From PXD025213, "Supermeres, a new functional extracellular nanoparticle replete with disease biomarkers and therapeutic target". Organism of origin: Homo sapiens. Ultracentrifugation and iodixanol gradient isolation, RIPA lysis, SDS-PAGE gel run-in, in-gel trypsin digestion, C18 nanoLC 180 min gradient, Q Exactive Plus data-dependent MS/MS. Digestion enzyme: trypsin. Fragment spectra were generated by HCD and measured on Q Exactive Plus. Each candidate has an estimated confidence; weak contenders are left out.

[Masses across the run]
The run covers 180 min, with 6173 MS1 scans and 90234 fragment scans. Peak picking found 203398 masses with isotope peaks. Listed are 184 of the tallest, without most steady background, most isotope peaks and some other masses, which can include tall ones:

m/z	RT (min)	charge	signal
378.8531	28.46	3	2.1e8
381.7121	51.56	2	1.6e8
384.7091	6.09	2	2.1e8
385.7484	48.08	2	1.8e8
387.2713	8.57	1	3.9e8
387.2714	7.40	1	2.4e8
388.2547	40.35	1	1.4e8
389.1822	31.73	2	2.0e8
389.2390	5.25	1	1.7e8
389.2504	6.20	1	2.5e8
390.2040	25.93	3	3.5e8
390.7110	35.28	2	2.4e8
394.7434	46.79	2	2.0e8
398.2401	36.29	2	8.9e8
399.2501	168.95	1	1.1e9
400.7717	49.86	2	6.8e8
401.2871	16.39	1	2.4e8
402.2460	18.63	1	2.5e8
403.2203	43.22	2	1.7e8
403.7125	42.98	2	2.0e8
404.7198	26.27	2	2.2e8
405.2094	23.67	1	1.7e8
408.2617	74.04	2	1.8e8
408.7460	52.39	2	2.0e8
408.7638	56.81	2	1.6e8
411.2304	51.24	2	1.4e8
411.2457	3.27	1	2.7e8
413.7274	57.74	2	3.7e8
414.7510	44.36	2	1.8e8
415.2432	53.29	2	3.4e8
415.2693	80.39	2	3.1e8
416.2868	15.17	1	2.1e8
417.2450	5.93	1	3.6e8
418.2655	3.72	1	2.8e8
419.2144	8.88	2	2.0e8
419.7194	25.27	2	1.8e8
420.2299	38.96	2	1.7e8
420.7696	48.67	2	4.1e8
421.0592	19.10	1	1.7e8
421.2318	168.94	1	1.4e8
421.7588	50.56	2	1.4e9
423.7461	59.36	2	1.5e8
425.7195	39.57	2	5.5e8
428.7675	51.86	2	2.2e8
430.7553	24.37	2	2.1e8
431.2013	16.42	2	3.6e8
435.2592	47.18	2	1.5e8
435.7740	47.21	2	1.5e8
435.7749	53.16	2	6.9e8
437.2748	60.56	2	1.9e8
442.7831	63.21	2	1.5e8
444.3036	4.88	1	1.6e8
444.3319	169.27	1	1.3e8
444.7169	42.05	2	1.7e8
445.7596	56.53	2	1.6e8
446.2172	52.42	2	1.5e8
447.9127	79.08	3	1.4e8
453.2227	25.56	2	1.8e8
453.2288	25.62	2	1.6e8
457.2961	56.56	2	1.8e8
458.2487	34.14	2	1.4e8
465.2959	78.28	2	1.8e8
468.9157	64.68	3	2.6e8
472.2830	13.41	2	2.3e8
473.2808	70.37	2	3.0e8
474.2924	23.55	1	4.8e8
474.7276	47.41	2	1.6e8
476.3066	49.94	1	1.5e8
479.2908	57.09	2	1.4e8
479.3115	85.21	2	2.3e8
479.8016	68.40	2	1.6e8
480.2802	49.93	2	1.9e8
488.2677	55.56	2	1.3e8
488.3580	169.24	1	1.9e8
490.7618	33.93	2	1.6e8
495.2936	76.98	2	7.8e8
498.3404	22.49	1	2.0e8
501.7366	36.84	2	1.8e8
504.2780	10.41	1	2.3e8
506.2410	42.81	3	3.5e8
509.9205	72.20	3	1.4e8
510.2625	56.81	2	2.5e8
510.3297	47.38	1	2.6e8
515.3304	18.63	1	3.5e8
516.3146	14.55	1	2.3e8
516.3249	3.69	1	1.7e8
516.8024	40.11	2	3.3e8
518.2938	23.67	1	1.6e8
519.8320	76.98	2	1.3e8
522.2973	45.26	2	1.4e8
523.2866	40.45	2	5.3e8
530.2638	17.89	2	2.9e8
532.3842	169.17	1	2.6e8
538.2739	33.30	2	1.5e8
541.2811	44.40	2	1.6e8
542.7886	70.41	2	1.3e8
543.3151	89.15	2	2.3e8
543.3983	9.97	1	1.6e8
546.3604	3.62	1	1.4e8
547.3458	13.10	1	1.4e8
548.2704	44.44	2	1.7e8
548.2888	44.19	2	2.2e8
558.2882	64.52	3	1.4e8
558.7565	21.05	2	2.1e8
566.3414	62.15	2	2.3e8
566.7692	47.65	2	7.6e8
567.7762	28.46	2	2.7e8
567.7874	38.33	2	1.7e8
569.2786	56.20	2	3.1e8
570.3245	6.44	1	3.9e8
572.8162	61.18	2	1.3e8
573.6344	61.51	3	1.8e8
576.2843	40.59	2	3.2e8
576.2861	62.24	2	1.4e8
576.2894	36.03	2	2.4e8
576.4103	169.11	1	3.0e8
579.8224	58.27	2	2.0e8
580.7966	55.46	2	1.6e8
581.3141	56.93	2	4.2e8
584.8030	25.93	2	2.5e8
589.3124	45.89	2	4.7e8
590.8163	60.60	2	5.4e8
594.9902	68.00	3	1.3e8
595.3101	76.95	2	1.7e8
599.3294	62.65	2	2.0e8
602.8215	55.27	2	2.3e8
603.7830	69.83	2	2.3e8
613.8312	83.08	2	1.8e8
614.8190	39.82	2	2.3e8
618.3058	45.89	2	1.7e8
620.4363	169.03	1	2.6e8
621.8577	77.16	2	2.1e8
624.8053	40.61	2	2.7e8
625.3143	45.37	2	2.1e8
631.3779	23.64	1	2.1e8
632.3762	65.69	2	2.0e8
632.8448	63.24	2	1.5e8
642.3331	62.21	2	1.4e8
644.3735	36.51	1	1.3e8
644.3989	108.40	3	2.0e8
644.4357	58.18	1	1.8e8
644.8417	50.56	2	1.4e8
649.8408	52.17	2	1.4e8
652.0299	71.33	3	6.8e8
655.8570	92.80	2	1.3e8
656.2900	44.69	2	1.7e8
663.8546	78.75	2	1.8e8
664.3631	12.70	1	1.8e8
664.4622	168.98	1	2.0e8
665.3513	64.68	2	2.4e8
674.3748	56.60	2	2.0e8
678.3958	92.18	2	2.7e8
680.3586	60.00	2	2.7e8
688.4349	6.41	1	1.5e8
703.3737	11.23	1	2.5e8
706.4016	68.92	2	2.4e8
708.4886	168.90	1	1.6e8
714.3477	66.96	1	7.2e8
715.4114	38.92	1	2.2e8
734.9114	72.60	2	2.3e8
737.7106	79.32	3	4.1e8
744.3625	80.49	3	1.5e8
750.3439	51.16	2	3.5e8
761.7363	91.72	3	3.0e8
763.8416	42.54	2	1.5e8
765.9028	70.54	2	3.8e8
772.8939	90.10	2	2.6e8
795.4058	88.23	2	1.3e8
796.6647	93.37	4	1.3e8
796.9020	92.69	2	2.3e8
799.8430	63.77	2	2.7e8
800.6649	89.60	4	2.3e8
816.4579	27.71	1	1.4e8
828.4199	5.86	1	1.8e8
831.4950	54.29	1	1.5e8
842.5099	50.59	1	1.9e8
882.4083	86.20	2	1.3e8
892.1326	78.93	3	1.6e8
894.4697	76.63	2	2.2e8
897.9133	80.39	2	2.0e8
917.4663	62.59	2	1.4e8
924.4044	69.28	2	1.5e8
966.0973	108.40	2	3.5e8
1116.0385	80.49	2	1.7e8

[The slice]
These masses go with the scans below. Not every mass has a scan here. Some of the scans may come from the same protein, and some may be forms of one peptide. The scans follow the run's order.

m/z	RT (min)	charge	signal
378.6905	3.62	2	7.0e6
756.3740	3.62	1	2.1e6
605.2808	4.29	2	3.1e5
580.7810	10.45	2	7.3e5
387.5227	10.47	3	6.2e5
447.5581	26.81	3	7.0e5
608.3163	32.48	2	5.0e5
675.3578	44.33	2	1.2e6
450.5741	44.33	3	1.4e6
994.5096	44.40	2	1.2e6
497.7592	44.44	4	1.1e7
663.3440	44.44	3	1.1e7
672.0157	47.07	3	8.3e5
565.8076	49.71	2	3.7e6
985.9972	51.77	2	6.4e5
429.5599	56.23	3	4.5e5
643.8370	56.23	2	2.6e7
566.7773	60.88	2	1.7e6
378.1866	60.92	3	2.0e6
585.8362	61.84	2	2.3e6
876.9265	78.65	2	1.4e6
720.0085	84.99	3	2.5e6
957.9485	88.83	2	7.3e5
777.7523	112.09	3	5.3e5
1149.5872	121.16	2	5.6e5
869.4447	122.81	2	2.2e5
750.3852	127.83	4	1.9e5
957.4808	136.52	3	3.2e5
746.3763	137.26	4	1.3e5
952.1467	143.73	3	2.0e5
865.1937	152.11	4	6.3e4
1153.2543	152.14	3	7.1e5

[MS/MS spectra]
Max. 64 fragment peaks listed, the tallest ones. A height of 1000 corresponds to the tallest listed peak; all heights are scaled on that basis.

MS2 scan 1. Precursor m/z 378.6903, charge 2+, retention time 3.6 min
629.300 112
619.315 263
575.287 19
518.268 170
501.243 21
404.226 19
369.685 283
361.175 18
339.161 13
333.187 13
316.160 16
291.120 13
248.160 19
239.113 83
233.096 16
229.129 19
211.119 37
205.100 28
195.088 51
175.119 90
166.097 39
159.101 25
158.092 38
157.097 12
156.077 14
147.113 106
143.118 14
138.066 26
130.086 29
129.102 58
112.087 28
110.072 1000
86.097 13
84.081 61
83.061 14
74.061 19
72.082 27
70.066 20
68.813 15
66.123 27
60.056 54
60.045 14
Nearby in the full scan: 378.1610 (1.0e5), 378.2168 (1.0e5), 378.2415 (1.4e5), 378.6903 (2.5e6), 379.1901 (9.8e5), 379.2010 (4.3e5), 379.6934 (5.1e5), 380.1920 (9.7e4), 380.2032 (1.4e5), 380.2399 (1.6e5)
Peptide matches: {"HTNASAR": "99%"}
Source protein: Actin-related protein 2/3 complex subunit 2 (ARPC2, O15144)
Peaks accounted for:
110.072	imm. H
369.685	prec-H2O++
619.315	y6
518.268	y5
175.119	y1
239.113	b2
158.092	y1-NH3
211.119	a2
112.087	imm. R-NH3
501.243	y5-NH3
404.226	y4
229.129	y2-NH3
74.061	imm. T
316.160	y3-NH3
60.045	imm. S
333.187	y3

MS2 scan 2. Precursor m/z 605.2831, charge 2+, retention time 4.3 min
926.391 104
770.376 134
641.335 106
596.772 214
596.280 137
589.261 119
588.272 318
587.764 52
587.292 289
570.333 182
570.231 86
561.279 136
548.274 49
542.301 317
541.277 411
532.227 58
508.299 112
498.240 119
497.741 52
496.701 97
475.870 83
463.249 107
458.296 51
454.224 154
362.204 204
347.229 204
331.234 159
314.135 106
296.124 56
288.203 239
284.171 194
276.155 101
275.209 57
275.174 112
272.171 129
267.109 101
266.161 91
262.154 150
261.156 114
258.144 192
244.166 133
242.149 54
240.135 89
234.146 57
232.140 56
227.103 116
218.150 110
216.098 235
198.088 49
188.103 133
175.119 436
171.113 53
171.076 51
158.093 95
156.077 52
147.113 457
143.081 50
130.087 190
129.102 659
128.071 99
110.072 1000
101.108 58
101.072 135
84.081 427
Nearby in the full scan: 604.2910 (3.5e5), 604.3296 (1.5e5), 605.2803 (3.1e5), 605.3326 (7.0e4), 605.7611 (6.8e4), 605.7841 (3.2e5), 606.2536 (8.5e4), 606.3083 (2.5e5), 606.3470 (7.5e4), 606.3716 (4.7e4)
Peptide matches: {"NTSHETAANHK": "99%"}
Source protein: Dual E2 ubiquitin-conjugating enzyme/E3 ubiquitin-protein ligase BIRC6 (BIRC6, Q9NR09)
Peaks accounted for:
110.072	imm. H
129.102	y1-H2O
147.113	y1
84.081	imm. K-NH3
216.098	b2
596.772	prec-NH3++
284.171	y2
130.087	y1-NH3
454.224	y8++
596.280	prec-H2O++
770.376	y7
188.103	a2
641.335	y6
926.391	b9
266.161	y2-H2O
101.108	imm. K
532.227	b10++
497.741	y9++
198.088	b2-H2O

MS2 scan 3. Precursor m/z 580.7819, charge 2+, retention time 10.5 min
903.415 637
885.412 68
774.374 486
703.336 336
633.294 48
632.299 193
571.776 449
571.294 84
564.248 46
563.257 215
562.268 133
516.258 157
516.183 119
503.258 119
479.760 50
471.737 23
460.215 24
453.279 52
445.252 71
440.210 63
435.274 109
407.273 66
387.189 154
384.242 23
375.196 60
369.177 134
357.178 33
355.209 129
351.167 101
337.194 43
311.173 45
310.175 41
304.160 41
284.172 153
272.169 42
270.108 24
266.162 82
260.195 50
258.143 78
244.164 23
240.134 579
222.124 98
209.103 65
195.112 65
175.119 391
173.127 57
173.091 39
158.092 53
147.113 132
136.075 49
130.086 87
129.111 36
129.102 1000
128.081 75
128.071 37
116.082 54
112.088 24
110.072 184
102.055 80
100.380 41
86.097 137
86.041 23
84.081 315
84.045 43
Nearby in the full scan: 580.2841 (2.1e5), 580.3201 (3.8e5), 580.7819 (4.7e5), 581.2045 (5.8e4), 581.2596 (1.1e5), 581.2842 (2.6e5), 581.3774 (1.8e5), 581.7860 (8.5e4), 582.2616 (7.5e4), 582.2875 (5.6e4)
Peptide matches: {"EKEAAEQAER": "99%"}
Source protein: SWI/SNF-related matrix-associated actin-dependent regulator of chromatin subfamily E member 1 (SMARCE1, Q969G3)
Peaks accounted for:
903.415	y8
240.134	b2-H2O
774.374	y7
571.776	prec-H2O++
175.119	y1
703.336	y6
84.081	imm. K-NH3
632.299	y5
516.258	y9++
387.189	b3
369.177	b3-H2O
503.258	y4
102.055	a1
258.143	b2
885.412	y8-H2O
440.210	b4-H2O
375.196	y3
158.092	y1-NH3
84.045	imm. E-H2O
304.160	y2
112.088	imm. R-NH3

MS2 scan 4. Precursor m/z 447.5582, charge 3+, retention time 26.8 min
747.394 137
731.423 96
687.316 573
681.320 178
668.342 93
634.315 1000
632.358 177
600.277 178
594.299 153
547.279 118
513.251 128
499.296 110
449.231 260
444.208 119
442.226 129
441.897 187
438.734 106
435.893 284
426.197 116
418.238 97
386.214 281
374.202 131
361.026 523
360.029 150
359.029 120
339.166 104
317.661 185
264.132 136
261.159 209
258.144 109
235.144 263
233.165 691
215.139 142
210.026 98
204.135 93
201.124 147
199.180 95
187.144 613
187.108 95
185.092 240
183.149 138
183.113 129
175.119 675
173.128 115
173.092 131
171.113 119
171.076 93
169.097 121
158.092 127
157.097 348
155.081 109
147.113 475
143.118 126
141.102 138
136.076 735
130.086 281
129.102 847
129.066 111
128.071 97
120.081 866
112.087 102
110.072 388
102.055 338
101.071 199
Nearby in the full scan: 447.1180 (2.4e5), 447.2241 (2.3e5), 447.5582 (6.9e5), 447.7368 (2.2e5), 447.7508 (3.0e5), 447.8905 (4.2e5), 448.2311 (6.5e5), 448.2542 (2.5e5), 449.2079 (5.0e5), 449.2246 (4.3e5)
Peptide matches: {"SPATSPISSNSHR": "99%"}
Source protein: Dual E2 ubiquitin-conjugating enzyme/E3 ubiquitin-protein ligase BIRC6 (BIRC6, Q9NR09)
Peaks accounted for:
175.119	y1
687.316	y6
110.072	imm. H
157.097	a2
449.231	y8++
185.092	b2
600.277	y5
513.251	y4
158.092	y1-NH3
444.208	b5
426.197	b5-H2O
339.166	b4-H2O
112.087	imm. R-NH3

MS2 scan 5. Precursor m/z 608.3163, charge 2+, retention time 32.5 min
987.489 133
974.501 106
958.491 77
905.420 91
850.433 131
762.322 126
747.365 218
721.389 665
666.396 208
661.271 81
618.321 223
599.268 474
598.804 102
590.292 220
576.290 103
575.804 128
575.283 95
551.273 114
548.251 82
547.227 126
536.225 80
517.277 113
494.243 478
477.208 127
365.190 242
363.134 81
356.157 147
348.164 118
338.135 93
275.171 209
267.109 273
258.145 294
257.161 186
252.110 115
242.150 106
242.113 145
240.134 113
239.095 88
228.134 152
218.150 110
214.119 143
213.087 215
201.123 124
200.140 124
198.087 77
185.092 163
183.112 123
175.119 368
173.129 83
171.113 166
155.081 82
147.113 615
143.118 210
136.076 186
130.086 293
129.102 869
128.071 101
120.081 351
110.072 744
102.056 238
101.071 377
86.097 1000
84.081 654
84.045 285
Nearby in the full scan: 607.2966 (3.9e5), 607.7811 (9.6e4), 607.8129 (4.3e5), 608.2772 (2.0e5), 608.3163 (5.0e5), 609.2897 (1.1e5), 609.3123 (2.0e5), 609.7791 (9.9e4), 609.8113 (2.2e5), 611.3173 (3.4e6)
Peptide matches: {"INHEPTTFQK selected as M+1": "99%"}
Source protein: Lipase member H (LIPH, Q8WWY8)
Peaks accounted for:
86.097	imm. L/I
129.102	y1-H2O
110.072	imm. H
721.389	y6
84.081	imm. K-NH3
147.113	y1
101.071	imm. Q
120.081	imm. F
258.145	y2-NH3
130.086	y1-NH3
84.045	imm. E-H2O
267.109	internal-HE
365.190	b3
102.056	imm. E
275.171	y2
257.161	y2-H2O
228.134	b2
987.489	y8
850.433	y7
477.208	b4-NH3
200.140	a2
348.164	b3-NH3
252.110	internal-NH
551.273	y9++
576.290	internal-PTTFQ iso1
598.804	prec-H2O++
575.283	internal-PTTFQ

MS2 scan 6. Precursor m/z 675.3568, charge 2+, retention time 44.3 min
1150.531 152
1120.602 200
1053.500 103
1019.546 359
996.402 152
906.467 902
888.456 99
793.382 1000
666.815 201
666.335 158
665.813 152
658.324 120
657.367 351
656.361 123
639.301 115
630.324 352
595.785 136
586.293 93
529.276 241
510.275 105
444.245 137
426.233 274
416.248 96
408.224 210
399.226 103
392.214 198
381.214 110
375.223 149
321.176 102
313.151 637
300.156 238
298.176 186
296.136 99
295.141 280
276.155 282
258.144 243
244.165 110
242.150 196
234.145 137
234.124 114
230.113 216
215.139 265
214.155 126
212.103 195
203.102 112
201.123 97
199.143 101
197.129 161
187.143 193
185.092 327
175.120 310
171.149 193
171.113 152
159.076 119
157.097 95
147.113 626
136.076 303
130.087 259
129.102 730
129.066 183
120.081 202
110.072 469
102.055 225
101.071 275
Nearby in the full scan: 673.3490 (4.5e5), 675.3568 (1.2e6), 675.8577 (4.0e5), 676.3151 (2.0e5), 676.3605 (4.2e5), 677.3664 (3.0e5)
Peptide matches: {"GATTLIYTHASSK": "99%"}
Source protein: Lipase member H (LIPH, Q8WWY8)
Peaks accounted for:
793.382	y7
906.467	y8
129.102	y1-H2O
313.151	b4-H2O
147.113	y1
110.072	imm. H
1019.546	y9
630.324	y6
185.092	internal-TT-H2O
136.076	imm. Y
101.071	a2
426.233	b5-H2O
215.139	internal-TL
130.087	y1-NH3
529.276	y5
230.113	b3
1120.602	y10
392.214	y4
212.103	b3-H2O
187.143	internal-TL-CO
129.066	b2
197.129	internal-TL-H2O
444.245	b5
234.145	y2
159.076	internal-AS
203.102	internal-TT
510.275	y9++
321.176	y3
888.456	y8-H2O
296.136	internal-HAS
416.248	a5

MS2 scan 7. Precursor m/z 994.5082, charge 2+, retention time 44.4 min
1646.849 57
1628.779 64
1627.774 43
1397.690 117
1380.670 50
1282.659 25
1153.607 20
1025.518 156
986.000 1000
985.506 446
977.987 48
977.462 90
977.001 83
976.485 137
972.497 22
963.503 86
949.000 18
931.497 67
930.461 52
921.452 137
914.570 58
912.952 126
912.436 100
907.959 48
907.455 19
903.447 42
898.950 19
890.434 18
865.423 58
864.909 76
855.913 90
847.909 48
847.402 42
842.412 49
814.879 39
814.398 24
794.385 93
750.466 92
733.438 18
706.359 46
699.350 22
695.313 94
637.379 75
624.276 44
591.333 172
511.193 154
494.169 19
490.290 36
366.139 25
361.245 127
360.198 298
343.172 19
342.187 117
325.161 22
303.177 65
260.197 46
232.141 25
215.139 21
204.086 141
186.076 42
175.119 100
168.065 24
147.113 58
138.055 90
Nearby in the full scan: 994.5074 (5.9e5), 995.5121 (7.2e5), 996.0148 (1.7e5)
Peptide matches: {"QGRPVVIC[+57.0215]DKEDTETIK": "99%"}
Source protein: Glutamine--fructose-6-phosphate aminotransferase [isomerizing] 1 (GFPT1, Q06210)
Peaks accounted for:
986.000	prec-NH3++
985.506	prec-H2O++
591.333	y5
1025.518	b9
921.452	b16++
361.245	y3
912.952	b16-NH3++
342.187	b3
1397.690	b12
912.436	b16-H2O++
750.466	b7
855.913	b15-H2O++
963.503	y8
864.909	b15++
637.379	b6
1628.779	b14 iso1
147.113	y1
1646.849	y14
1380.670	b12-NH3
260.197	y2
706.359	y6
1627.774	b14
490.290	y4
1282.659	b11
814.398	b14++
699.350	b12++
325.161	b3-NH3
215.139	internal-TI
1153.607	b10
733.438	b7-NH3

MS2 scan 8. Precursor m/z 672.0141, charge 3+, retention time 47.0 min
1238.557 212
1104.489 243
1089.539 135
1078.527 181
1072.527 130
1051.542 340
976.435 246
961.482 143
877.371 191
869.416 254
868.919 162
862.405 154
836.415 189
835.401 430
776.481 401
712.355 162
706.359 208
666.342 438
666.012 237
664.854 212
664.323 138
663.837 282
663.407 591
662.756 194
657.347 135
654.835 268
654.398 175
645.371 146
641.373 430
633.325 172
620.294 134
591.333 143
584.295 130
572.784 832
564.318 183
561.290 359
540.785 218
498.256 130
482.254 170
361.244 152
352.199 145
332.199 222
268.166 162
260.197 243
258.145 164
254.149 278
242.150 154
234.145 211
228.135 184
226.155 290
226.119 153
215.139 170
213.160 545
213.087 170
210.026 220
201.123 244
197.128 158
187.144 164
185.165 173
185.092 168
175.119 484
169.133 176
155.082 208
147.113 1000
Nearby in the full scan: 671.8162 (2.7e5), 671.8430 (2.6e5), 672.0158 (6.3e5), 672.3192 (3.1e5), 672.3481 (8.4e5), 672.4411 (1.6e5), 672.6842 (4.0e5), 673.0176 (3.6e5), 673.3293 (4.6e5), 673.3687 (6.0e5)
Relative to scan 7, the neutral mass is about 26.02 Da heavier. The peaks in common include that scan's y1, y2, y3, y5 and y6. Shifted by that mass, divided by the ion's charge: scan 7's b6 to 663.407, b7 to 776.481, b9 to 1051.542, b12++ to 712.355.
Peptide matches: {"[+26.0157]-QGRPVVIC[+57.0215]DKEDTETIK": "80%"}
Source protein: Glutamine--fructose-6-phosphate aminotransferase [isomerizing] 1 (GFPT1, Q06210), if the peptide is right
Peaks accounted for:
147.113	y1
663.407	b6
213.160	internal-VI
666.342	prec-NH3+++
835.401	y7
776.481	b7
1051.542	b9
654.835	b11++
869.416	b15-NH3++
260.197	y2
666.012	prec-H2O+++
332.199	b6++
1238.557	y10
155.082	b1
706.359	y6
564.318	b5
1078.527	y9
169.133	internal-PV-CO
185.165	internal-VI-CO
482.254	y8++
215.139	internal-TI
187.144	internal-TI-CO
258.145	internal-KE
712.355	b12++
868.919	b15-H2O++
197.128	internal-PV
361.244	y3
645.371	b6-H2O
591.333	y5

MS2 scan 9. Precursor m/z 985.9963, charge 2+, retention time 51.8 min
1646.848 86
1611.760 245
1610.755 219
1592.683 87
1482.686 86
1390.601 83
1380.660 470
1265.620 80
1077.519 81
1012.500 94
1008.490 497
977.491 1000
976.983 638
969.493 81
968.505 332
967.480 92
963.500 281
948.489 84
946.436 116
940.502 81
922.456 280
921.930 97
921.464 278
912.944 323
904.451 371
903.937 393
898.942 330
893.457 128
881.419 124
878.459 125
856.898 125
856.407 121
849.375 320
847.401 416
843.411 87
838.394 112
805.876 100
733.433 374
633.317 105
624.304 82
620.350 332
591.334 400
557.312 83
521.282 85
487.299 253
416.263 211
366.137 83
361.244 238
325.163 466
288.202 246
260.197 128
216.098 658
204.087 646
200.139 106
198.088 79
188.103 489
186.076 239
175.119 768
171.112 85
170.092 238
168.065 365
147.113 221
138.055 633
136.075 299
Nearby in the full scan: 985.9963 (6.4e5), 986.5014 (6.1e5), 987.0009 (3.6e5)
Compared with scan 7, this peptide measures about 17.02 Da lighter. Shared peaks include that scan's y1, y2, y3, y5, y8 and y14. Shifted by that mass: that scan's b3 to 325.163, b6 to 620.350, b7 to 733.433, b9 to 1008.490, b11 to 1265.620.
Peptide matches: {"[-17.0265]-QGRPVVIC[+57.0215]DKEDTETIK": "99%"}
Source protein: Glutamine--fructose-6-phosphate aminotransferase [isomerizing] 1 (GFPT1, Q06210)
Peaks accounted for:
977.491	prec-NH3++
976.983	prec-H2O++
1008.490	b9
1380.660	b12
325.163	b3
847.401	b15-H2O++
591.334	y5
903.937	b16-H2O++
733.433	b7
620.350	b6
912.944	b16++
963.500	y8
921.464	y16-H2O++
1611.760	b14 iso1
361.244	y3
147.113	y1
1610.755	b14
893.457	b8
260.197	y2
856.407	b15++
633.317	b11++
805.876	b14++
1646.848	y14
521.282	b5
1265.620	b11

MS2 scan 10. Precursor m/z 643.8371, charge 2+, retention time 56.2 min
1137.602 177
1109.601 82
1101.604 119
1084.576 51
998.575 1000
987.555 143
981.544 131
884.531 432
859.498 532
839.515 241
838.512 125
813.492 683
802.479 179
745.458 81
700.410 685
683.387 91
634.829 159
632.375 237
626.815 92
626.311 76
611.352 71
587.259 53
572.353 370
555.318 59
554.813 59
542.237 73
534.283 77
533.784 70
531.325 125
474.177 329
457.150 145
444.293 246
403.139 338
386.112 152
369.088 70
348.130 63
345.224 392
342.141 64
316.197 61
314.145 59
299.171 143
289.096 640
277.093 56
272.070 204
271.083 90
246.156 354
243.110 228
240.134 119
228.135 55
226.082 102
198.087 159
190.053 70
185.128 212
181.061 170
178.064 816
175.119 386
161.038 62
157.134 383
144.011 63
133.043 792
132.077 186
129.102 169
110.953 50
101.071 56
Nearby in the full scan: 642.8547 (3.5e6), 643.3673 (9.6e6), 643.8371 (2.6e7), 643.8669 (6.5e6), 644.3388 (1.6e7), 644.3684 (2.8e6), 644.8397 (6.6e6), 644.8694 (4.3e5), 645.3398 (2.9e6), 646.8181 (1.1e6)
Peptide matches: {"C[+57.0215]QNALQQVVAR": "99%"}
Source protein: Glutamine--fructose-6-phosphate aminotransferase [isomerizing] 1 (GFPT1, Q06210)
Peaks accounted for:
998.575	y9
133.043	a1
700.410	y6
813.492	y7
289.096	b2
884.531	y8
345.224	y3
175.119	y1
157.134	internal-AL-CO
572.353	y5
246.156	y2
403.139	b3
474.177	b4
444.293	y4
243.110	internal-QN
185.128	internal-AL
272.070	b2-NH3
634.829	prec-H2O++
386.112	b3-NH3
457.150	b4-NH3
299.171	internal-NAL
981.544	y9-NH3
683.387	y6-NH3
271.083	b2-H2O
1109.601	y10-NH3
314.145	internal-QNA
101.071	imm. Q
228.135	internal-QV
587.259	b5

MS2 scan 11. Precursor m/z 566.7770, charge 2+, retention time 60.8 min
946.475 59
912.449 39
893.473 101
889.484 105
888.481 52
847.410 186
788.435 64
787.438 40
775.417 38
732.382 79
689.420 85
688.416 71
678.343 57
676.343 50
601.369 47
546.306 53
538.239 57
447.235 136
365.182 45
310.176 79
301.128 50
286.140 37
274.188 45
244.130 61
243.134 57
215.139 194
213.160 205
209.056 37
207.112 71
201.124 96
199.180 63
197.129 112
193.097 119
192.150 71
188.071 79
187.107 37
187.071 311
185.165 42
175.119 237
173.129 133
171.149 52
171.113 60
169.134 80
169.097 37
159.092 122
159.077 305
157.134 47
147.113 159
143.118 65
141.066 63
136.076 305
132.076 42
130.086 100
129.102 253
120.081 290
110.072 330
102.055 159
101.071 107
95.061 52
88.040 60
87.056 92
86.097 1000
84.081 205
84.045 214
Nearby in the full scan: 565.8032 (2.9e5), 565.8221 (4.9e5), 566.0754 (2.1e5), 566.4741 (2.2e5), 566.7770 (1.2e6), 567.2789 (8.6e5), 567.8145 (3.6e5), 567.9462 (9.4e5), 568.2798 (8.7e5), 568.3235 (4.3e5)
Peptide matches: {"DAVDWVHYK": "99%"}
Source protein: Cytosolic purine 5'-nucleotidase (NT5C2, P49902)
Peaks accounted for:
110.072	imm. H
187.071	b2
136.076	imm. Y
159.077	a2
129.102	y1-H2O
84.081	imm. K-NH3
847.410	y6
147.113	y1
447.235	y3
159.092	imm. W
130.086	y1-NH3
310.176	y2
732.382	y5
88.040	a1
946.475	y7
538.239	internal-DWVH
546.306	y4
286.140	b3

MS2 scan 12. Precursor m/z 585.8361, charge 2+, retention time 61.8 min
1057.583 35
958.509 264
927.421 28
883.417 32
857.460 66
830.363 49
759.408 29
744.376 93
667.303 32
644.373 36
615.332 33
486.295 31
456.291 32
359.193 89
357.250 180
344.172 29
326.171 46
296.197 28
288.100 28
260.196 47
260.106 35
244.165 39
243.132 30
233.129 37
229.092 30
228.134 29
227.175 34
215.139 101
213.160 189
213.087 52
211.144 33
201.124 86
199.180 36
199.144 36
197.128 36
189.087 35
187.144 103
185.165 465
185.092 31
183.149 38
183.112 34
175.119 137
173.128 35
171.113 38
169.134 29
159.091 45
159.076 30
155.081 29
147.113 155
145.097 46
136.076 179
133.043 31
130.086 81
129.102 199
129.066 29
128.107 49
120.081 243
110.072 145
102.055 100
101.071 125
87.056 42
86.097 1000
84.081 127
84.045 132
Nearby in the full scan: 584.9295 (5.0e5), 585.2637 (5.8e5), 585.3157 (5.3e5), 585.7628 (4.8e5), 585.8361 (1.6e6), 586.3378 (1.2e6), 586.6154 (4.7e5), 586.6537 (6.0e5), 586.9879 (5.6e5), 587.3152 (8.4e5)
Peptide matches: {"IVTLEEEPIK": "99%"}
Source protein: Dual E2 ubiquitin-conjugating enzyme/E3 ubiquitin-protein ligase BIRC6 (BIRC6, Q9NR09)
Peaks accounted for:
86.097	imm. L/I
185.165	a2
958.509	y8
129.102	y1-H2O
213.160	b2
357.250	y3
147.113	y1
84.045	imm. E-H2O
84.081	imm. K-NH3
187.144	internal-TL-CO
215.139	internal-TL
102.055	imm. E
744.376	y6
201.124	internal-VT
130.086	y1-NH3
857.460	y7
260.196	y2
183.149	internal-PI-CO
197.128	internal-TL-H2O
173.128	internal-VT-CO
1057.583	y9
183.112	internal-VT-H2O
211.144	internal-PI
615.332	y5
486.295	y4
243.132	internal-LE
296.197	b3-H2O

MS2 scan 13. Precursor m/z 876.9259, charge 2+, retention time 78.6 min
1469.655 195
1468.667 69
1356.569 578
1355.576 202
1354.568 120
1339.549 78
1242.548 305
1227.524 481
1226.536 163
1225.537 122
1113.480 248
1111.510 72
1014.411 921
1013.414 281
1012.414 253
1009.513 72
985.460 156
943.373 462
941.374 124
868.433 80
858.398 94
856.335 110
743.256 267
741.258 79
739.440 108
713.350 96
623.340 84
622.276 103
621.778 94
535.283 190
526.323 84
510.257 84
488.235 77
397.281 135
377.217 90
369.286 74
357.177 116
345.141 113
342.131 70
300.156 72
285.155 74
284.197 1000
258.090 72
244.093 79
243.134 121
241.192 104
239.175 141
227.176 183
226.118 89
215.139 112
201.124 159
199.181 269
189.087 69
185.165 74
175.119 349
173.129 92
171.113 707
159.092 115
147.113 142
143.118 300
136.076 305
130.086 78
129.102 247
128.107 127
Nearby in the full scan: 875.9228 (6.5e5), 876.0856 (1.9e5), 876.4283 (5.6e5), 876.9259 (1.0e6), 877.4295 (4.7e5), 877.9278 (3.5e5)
Peptide matches: no confident match

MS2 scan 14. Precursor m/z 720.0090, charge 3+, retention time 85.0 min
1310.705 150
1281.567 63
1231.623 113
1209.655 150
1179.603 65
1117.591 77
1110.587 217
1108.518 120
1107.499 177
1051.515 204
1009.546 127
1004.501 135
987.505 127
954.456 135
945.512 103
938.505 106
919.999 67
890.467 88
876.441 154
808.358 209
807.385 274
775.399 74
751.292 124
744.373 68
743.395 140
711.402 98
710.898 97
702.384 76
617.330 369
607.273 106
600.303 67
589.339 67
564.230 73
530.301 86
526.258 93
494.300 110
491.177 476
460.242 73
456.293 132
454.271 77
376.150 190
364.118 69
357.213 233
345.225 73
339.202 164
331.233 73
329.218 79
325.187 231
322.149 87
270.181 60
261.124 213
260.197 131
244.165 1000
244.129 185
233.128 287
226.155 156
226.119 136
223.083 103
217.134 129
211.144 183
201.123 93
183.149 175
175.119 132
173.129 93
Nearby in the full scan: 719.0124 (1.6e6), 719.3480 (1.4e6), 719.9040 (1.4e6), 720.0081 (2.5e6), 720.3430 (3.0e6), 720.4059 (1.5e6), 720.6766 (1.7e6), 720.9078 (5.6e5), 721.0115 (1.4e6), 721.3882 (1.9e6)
Peptide matches: {"DKLPYPYDDPFSLM[+15.9949]TDPK": "99%"}
Source protein: Glutathione peroxidase 2 (GPX2, P18283)
Peaks accounted for:
244.165	y2
491.177	internal-PYDD
617.330	b5
807.385	y7
357.213	b3
1051.515	y9
376.150	internal-PYD
244.129	b2
1107.499	b9
339.202	b3-H2O
226.155	y2-H2O
743.395	y7-CH4SO
226.119	b2-H2O
954.456	y8
751.292	internal-PYPYDD
607.273	y5
526.258	y9++
890.467	y8-CH4SO
329.218	a3
454.271	b4
460.242	y4
364.118	internal-M[+15.9949]TD
589.339	a5
600.303	b5-NH3
1281.567	y11
Looks chimeric with: KTVTAMDVVYALK, charge 2, m/z 719.91; its peaks: y2 260.197, y3 331.233, y4 494.300, y8 938.505, b9 945.512, y10 1110.587, b11 1179.603, y11 1209.655, y12 1310.705

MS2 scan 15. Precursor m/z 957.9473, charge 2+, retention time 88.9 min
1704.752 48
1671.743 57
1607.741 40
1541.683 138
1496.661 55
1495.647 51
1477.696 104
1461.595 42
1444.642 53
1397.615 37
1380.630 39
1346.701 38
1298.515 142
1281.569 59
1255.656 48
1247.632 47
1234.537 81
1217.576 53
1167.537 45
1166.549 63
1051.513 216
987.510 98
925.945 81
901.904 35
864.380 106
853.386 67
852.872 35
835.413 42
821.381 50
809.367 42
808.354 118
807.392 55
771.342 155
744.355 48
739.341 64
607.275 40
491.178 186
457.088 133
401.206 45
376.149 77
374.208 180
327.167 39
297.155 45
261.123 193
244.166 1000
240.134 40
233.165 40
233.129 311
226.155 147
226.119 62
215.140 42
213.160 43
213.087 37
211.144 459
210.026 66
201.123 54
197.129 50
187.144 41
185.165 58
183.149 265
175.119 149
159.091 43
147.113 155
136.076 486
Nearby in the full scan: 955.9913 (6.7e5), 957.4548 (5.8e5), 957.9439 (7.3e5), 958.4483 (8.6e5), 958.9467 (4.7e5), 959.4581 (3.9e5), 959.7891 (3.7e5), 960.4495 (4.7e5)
Relative to scan 14, the neutral mass is about 243.13 Da lighter. Shared peaks include that scan's y2, y5, y7, y9 and y11. Shifted by that mass: that scan's b4 to 211.144 (b2 here), b5 to 374.208 (b3 here), b9 to 864.380 (b7 here).
Peptide matches: {"LPYPYDDPFSLM[+15.9949]TDPK": "99%"}
Source protein: Glutathione peroxidase 2 (GPX2, P18283)
Peaks accounted for:
244.166	y2
136.076	imm. Y
211.144	b2
233.129	internal-PY-CO
183.149	a2
1051.513	y9
261.123	internal-PY
491.178	internal-PYDD
374.208	b3
147.113	y1
771.342	y13++
226.155	y2-H2O
1541.683	y13
864.380	b7
987.510	y9-CH4SO
925.945	prec-CH4SO++
376.149	internal-PYD
739.341	y13-CH4SO++
1166.549	y10
1281.569	y11
807.392	y7
201.123	internal-SL
1217.576	y11-CH4SO
1444.642	y12
1704.752	y14
607.275	y5
1380.630	y12-CH4SO
213.087	internal-DP
852.872	y14++

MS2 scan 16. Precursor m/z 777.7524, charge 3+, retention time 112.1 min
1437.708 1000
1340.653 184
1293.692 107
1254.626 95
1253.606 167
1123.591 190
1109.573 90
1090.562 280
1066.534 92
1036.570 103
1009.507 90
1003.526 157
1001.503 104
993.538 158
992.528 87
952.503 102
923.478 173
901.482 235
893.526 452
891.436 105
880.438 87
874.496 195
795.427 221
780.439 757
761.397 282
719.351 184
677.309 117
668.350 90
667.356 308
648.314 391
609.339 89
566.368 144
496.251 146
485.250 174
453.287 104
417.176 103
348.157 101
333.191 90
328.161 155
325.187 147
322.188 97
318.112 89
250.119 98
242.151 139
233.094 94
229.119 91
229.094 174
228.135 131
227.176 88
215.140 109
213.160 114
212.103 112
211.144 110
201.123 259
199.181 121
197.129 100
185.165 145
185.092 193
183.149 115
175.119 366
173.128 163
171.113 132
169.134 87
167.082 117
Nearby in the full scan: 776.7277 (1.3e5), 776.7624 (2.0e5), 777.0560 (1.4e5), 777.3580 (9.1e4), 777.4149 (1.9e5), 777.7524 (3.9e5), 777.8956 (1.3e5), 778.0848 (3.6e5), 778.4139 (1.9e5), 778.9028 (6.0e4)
Peptide matches: {"NGGVKPNIIPSYSELIYYFR selected as M+1": "90%"}
Peaks accounted for:
1437.708	y11
780.439	b8
893.526	b9
648.314	y4
175.119	y1
667.356	b7
761.397	y5
1090.562	y8
874.496	y6
185.092	internal-PS
719.351	y11++
1340.653	y10
485.250	y3
229.094	b3
1253.606	y9
993.538	y16-NH3++
1003.526	y7
328.161	b4
325.187	internal-PNI
228.135	internal-NI
199.181	internal-II-CO
167.082	internal-PS-H2O
183.149	internal-IP-CO
212.103	internal-PN
211.144	internal-IP
348.157	internal-PSY
322.188	y2
227.176	internal-II

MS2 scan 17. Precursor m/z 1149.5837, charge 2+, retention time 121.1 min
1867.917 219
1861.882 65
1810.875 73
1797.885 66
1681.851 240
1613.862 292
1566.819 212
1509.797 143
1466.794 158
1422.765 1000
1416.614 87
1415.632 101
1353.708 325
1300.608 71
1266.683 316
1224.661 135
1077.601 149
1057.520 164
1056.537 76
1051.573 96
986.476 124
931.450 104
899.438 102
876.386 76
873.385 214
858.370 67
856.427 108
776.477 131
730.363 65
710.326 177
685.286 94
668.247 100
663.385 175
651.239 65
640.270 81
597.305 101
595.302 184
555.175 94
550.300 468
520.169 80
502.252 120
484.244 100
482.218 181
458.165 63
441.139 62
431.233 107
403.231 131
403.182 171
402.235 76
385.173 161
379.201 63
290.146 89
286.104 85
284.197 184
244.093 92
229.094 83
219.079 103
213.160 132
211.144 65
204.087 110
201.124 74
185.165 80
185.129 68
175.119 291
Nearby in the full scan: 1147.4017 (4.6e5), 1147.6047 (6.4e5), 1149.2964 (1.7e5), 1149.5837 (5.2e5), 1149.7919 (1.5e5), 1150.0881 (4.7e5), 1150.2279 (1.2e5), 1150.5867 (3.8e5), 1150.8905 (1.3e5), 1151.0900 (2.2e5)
Peptide matches: {"VLAM[+15.9949]GEDGSPTFSDVLIFLDR": "90%"}
Source protein: Indian hedgehog protein (IHH, Q14623)
Peaks accounted for:
1422.765	y12
550.300	y4
175.119	y1
1681.851	y15
1867.917	y17
1566.819	y14
284.197	b3
663.385	y5
1077.601	y9
1509.797	y13
1224.661	y10
213.160	b2
403.231	y3
431.233	b4
219.079	internal-AM[+15.9949]
290.146	y2
185.165	a2
876.386	b9
1810.875	y16
185.129	internal-LA
858.370	b9-H2O

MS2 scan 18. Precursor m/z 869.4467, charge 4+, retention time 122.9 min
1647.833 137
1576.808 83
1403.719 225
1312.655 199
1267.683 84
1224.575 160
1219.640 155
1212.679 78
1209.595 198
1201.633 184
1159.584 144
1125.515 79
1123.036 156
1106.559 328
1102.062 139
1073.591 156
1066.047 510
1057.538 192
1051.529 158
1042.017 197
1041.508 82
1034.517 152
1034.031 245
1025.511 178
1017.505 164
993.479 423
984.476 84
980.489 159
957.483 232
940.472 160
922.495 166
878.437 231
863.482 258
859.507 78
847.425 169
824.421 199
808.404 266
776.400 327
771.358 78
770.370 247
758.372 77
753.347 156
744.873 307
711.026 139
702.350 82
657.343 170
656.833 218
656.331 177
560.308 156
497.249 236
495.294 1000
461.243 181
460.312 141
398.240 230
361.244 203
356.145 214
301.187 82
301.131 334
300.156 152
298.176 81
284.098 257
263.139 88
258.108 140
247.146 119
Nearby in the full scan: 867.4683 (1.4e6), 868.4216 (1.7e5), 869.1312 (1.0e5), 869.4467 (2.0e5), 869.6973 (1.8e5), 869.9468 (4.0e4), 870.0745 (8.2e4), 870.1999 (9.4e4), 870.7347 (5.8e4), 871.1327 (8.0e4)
Peptide matches: {"WNPVPLSYVTDAPDATVADM[+15.9949]LQDVYHVVTLK selected as M+1": "90%"}
Source protein: DNA-binding protein SATB1 (SATB1, Q01826)
Peaks accounted for:
1066.047	y19++
301.131	b2
776.400	b7-H2O
284.098	b2-NH3
497.249	b4
957.483	b8
361.244	y3
824.421	y14++
1209.595	y22++
1057.538	y19-NH3++
1017.505	y18++
560.308	internal-PLSYV
1073.591	y9
460.312	y4
711.026	y19+++
1647.833	y14
1576.808	y13
298.176	internal-PLS
859.507	y7

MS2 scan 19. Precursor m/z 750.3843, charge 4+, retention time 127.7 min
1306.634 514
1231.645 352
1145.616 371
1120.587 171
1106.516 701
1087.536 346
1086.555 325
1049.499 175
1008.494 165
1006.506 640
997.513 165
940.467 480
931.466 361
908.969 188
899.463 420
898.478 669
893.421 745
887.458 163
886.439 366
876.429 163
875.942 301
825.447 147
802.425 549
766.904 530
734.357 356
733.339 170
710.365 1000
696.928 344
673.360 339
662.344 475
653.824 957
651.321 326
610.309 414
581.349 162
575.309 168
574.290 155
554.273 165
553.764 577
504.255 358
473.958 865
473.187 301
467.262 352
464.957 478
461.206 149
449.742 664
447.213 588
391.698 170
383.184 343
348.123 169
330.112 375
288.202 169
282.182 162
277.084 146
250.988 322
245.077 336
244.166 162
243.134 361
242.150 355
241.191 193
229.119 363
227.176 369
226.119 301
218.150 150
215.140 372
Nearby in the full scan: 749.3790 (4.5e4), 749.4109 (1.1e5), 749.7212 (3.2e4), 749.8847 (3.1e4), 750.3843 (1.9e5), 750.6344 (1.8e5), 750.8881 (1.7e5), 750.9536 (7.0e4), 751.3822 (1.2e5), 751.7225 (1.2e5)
Peptide matches: {"KDM[+15.9949]LFNQLIEM[+15.9949]ALLSLGYSHSSAAQAK": "99%"}
Source protein: DNA-binding protein SATB1 (SATB1, Q01826)
Peaks accounted for:
710.365	y14++
653.824	y13++
893.421	b7
1106.516	y11
1006.506	b8
447.213	b7++
553.764	y11++
802.425	y16++
766.904	y15++
1306.634	y13
940.467	y18++
662.344	y7
610.309	y12++
330.112	internal-EM[+15.9949]A-H2O
215.140	internal-IE-CO
227.176	internal-LI
886.439	y9
243.134	internal-IE
931.466	y18-H2O++
504.255	b4
242.150	internal-QL
383.184	b6++
651.321	b5
875.942	y17++
226.119	b2-H2O
1049.499	y10
391.698	y8-NH3++
348.123	internal-EM[+15.9949]A
575.309	y6
218.150	y2
461.206	internal-IEM[+15.9949]A
277.084	internal-EM[+15.9949]

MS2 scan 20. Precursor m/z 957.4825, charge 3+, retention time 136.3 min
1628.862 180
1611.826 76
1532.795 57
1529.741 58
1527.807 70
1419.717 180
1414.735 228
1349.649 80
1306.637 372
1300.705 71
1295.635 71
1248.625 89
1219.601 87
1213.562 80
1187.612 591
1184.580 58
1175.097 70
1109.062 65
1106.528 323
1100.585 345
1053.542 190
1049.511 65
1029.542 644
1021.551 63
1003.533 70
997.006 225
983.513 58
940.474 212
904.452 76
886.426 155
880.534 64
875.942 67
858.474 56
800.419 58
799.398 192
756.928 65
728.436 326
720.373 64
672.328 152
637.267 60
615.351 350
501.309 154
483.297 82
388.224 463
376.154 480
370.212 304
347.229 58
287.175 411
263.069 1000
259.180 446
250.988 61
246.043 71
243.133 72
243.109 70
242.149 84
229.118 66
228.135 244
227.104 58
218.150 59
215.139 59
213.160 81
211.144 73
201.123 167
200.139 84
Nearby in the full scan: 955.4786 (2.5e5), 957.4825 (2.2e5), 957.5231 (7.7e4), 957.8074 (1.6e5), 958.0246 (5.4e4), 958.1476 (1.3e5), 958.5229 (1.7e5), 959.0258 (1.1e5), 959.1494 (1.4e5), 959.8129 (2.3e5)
Compared with scan 19, this peptide measures about 128.08 Da lighter. The peaks in common include scan 19's y2, y9, y10, y11, y13, y17++ and y18++.
Peptide matches: {"DM[+15.9949]LFNQLIEM[+15.9949]ALLSLGYSHSSAAQAK": "99%"}
Source protein: DNA-binding protein SATB1 (SATB1, Q01826)
Peaks accounted for:
263.069	b2
376.154	b3
1306.637	y13
1106.528	y11
997.006	y19++
940.474	y18++
799.398	y8
1053.542	y20++
1419.717	y14
201.123	y2-NH3
886.426	y9
1219.601	y12
200.139	y2-H2O
875.942	y17++
1049.511	y10
1109.062	y21-NH3++
1021.551	y20-CH4SO++
637.267	b5
218.150	y2
1532.795	y15

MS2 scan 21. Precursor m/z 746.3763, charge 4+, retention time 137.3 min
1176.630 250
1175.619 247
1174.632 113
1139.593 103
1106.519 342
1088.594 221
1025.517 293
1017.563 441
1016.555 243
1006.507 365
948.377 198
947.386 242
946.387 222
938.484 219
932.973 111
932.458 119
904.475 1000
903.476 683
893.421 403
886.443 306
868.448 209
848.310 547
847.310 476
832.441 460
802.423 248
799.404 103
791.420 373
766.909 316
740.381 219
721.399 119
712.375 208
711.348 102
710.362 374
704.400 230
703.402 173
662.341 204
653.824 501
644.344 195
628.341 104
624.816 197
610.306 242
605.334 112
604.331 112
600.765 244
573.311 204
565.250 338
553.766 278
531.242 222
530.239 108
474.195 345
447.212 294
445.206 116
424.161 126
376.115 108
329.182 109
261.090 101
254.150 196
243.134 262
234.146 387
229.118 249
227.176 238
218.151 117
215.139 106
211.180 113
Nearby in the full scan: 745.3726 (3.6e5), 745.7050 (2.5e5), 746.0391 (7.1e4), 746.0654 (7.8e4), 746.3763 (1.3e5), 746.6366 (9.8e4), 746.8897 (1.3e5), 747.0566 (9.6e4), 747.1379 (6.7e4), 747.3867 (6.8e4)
Relative to scan 19, the neutral mass is about 16.03 Da lighter. Recurring here: scan 19's y9, y11, y11++, y12++, y13++, y14++, y15++ and y16++. Moved by the same mass, divided by the ion's charge: scan 19's y18++ to 932.458.
Peptide matches: {"KDM[+15.9949]LFNQLIEMALLSLGYSHSSAAQAK": "90%"}
Source protein: DNA-binding protein SATB1 (SATB1, Q01826)
Peaks accounted for:
653.824	y13++
893.421	b7
710.362	y14++
1006.507	b8
1106.519	y11
766.909	y15++
886.443	y9
447.212	b7++
553.766	y11++
802.423	y16++
610.306	y12++
662.341	y7
624.816	b10++
644.344	y7-H2O
932.458	y18++
218.151	y2
329.182	y3-NH3
799.404	y8

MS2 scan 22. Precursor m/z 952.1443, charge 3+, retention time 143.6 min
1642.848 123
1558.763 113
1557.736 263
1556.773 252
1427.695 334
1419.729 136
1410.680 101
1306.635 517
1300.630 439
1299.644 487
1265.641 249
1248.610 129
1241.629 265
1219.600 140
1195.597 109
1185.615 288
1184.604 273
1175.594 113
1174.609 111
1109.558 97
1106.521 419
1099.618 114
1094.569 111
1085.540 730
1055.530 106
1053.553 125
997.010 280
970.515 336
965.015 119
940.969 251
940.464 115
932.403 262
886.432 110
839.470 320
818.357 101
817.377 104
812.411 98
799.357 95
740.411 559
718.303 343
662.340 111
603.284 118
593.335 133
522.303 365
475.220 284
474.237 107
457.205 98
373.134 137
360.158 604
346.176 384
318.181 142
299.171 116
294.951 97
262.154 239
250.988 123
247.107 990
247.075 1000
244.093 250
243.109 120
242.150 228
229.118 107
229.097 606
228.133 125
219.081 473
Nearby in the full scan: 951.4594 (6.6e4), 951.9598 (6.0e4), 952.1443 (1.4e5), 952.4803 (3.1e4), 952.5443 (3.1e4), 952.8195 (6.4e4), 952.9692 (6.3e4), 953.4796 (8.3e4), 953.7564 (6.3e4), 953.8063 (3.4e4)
Relative to scan 20, this peptide measures about 16.01 Da lighter. The peaks in common include scan 20's y9, y11, y12, y13, y14, y18++, y19++ and y20++.
Peptide matches: {"DMLFNQLIEM[+15.9949]ALLSLGYSHSSAAQAK": "90%"}
Source protein: DNA-binding protein SATB1 (SATB1, Q01826)
Peaks accounted for:
247.075	b2
360.158	b3
1306.635	y13
219.081	a2
1106.521	y11
997.010	y19++
940.969	y18++ iso1
1219.600	y12
1419.729	y14
1053.553	y20++
940.464	y18++
1174.609	y22++
662.340	y7
886.432	y9

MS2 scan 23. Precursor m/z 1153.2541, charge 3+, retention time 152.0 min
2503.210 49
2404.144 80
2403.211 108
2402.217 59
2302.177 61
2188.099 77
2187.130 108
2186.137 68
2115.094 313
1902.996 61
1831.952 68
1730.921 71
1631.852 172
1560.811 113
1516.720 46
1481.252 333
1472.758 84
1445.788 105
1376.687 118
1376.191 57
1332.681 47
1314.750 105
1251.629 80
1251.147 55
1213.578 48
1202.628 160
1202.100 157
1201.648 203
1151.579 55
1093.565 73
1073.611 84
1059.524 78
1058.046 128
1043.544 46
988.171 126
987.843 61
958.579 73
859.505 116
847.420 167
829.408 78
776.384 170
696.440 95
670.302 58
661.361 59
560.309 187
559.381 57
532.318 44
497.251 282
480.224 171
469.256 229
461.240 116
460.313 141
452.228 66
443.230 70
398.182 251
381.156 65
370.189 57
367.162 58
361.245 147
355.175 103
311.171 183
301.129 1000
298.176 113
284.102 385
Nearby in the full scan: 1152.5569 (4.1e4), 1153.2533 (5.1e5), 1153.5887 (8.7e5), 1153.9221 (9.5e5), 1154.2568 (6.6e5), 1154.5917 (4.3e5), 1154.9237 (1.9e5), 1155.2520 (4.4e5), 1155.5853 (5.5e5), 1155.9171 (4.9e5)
Peptide matches: {"WNPVPLSYVTDAPDATVADMLQDVYHVVTLK": "99%"}
Source protein: DNA-binding protein SATB1 (SATB1, Q01826)
Peaks accounted for:
301.129	b2
284.102	b2-NH3
1481.252	y27++
2115.094	y19
497.251	b4
398.182	b3
469.256	a4
1201.648	y10
560.309	internal-PLSYV
311.171	internal-NPV
1631.852	y14
480.224	b4-NH3
361.245	y3
460.313	y4
1058.046	y19++
1376.687	y25++ iso1
859.505	y7
461.240	internal-PLSY
1560.811	y13
298.176	internal-PLS
2187.130	y20 iso1
2403.211	y22 iso1
1314.750	y11
1445.788	y12
696.440	y6
1073.611	y9
1472.758	y27-NH3++
1093.565	y20++
958.579	y8
1730.921	y15
2186.137	y20
1831.952	y16
381.156	b3-NH3
1902.996	y17
661.361	internal-PLSYVT
2402.217	y22
1376.191	y25++
370.189	a3
559.381	y5
1251.147	y23++
1332.681	y24++

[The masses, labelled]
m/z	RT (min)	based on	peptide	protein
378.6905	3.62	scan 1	HTNASAR	ARPC2
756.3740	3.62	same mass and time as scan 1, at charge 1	HTNASAR	ARPC2
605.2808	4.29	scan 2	NTSHETAANHK	BIRC6
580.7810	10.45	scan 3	EKEAAEQAER	SMARCE1
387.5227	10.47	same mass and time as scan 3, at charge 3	EKEAAEQAER	SMARCE1
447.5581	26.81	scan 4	SPATSPISSNSHR	BIRC6
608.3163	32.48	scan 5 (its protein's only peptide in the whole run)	INHEPTTFQK selected as M+1	LIPH (rests on one peptide)
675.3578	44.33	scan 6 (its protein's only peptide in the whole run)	GATTLIYTHASSK	LIPH (rests on one peptide)
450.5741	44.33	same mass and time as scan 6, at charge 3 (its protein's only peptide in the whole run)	GATTLIYTHASSK	LIPH (rests on one peptide)
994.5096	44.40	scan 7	QGRPVVIC[+57.0215]DKEDTETIK	GFPT1
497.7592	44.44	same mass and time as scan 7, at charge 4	QGRPVVIC[+57.0215]DKEDTETIK	GFPT1
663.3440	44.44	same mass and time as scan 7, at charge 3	QGRPVVIC[+57.0215]DKEDTETIK	GFPT1
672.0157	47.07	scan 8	[+26.0157]-QGRPVVIC[+57.0215]DKEDTETIK (uncertain)	GFPT1, if the peptide is right
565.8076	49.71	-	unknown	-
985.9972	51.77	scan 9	[-17.0265]-QGRPVVIC[+57.0215]DKEDTETIK	GFPT1
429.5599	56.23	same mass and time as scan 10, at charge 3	C[+57.0215]QNALQQVVAR	GFPT1
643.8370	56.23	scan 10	C[+57.0215]QNALQQVVAR	GFPT1
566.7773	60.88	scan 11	DAVDWVHYK	NT5C2
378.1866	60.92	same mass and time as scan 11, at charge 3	DAVDWVHYK	NT5C2
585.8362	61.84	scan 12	IVTLEEEPIK	BIRC6
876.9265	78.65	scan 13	unknown	-
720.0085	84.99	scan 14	DKLPYPYDDPFSLM[+15.9949]TDPK	GPX2
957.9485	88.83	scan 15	LPYPYDDPFSLM[+15.9949]TDPK	GPX2
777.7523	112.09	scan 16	NGGVKPNIIPSYSELIYYFR selected as M+1	-
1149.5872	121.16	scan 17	VLAM[+15.9949]GEDGSPTFSDVLIFLDR	IHH
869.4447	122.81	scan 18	WNPVPLSYVTDAPDATVADM[+15.9949]LQDVYHVVTLK selected as M+1	SATB1
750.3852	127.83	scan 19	KDM[+15.9949]LFNQLIEM[+15.9949]ALLSLGYSHSSAAQAK	SATB1
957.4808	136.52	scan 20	DM[+15.9949]LFNQLIEM[+15.9949]ALLSLGYSHSSAAQAK	SATB1
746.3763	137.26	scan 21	KDM[+15.9949]LFNQLIEMALLSLGYSHSSAAQAK	SATB1
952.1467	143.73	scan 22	DMLFNQLIEM[+15.9949]ALLSLGYSHSSAAQAK	SATB1
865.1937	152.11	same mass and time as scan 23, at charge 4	WNPVPLSYVTDAPDATVADMLQDVYHVVTLK	SATB1
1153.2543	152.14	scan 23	WNPVPLSYVTDAPDATVADMLQDVYHVVTLK	SATB1

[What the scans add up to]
- Scans 2, 4 and 12: 3 peptides of Dual E2 ubiquitin-conjugating enzyme/E3 ubiquitin-protein ligase BIRC6 (BIRC6, Q9NR09). These scans cover residues 202-212, 577-589 and 836-845 of its 4857 residues.
- Scans 5 and 6: 2 peptides of Lipase member H (LIPH, Q8WWY8). These scans cover residues 111-123 and 363-372 of its 451 residues.
- Scans 7, 9 and 10: 2 peptides of Glutamine--fructose-6-phosphate aminotransferase [isomerizing] 1 (GFPT1, Q06210). These scans cover residues 620-647 of its 699 residues. Scan 8 may belong here too.
- Scans 14 and 15: 2 peptides of Glutathione peroxidase 2 (GPX2, P18283). These scans cover residues 121-138 of its 190 residues.
- Scans 18, 19, 20, 21, 22 and 23: 3 peptides of DNA-binding protein SATB1 (SATB1, Q01826). These scans cover residues 103-129 and 137-167 of its 763 residues.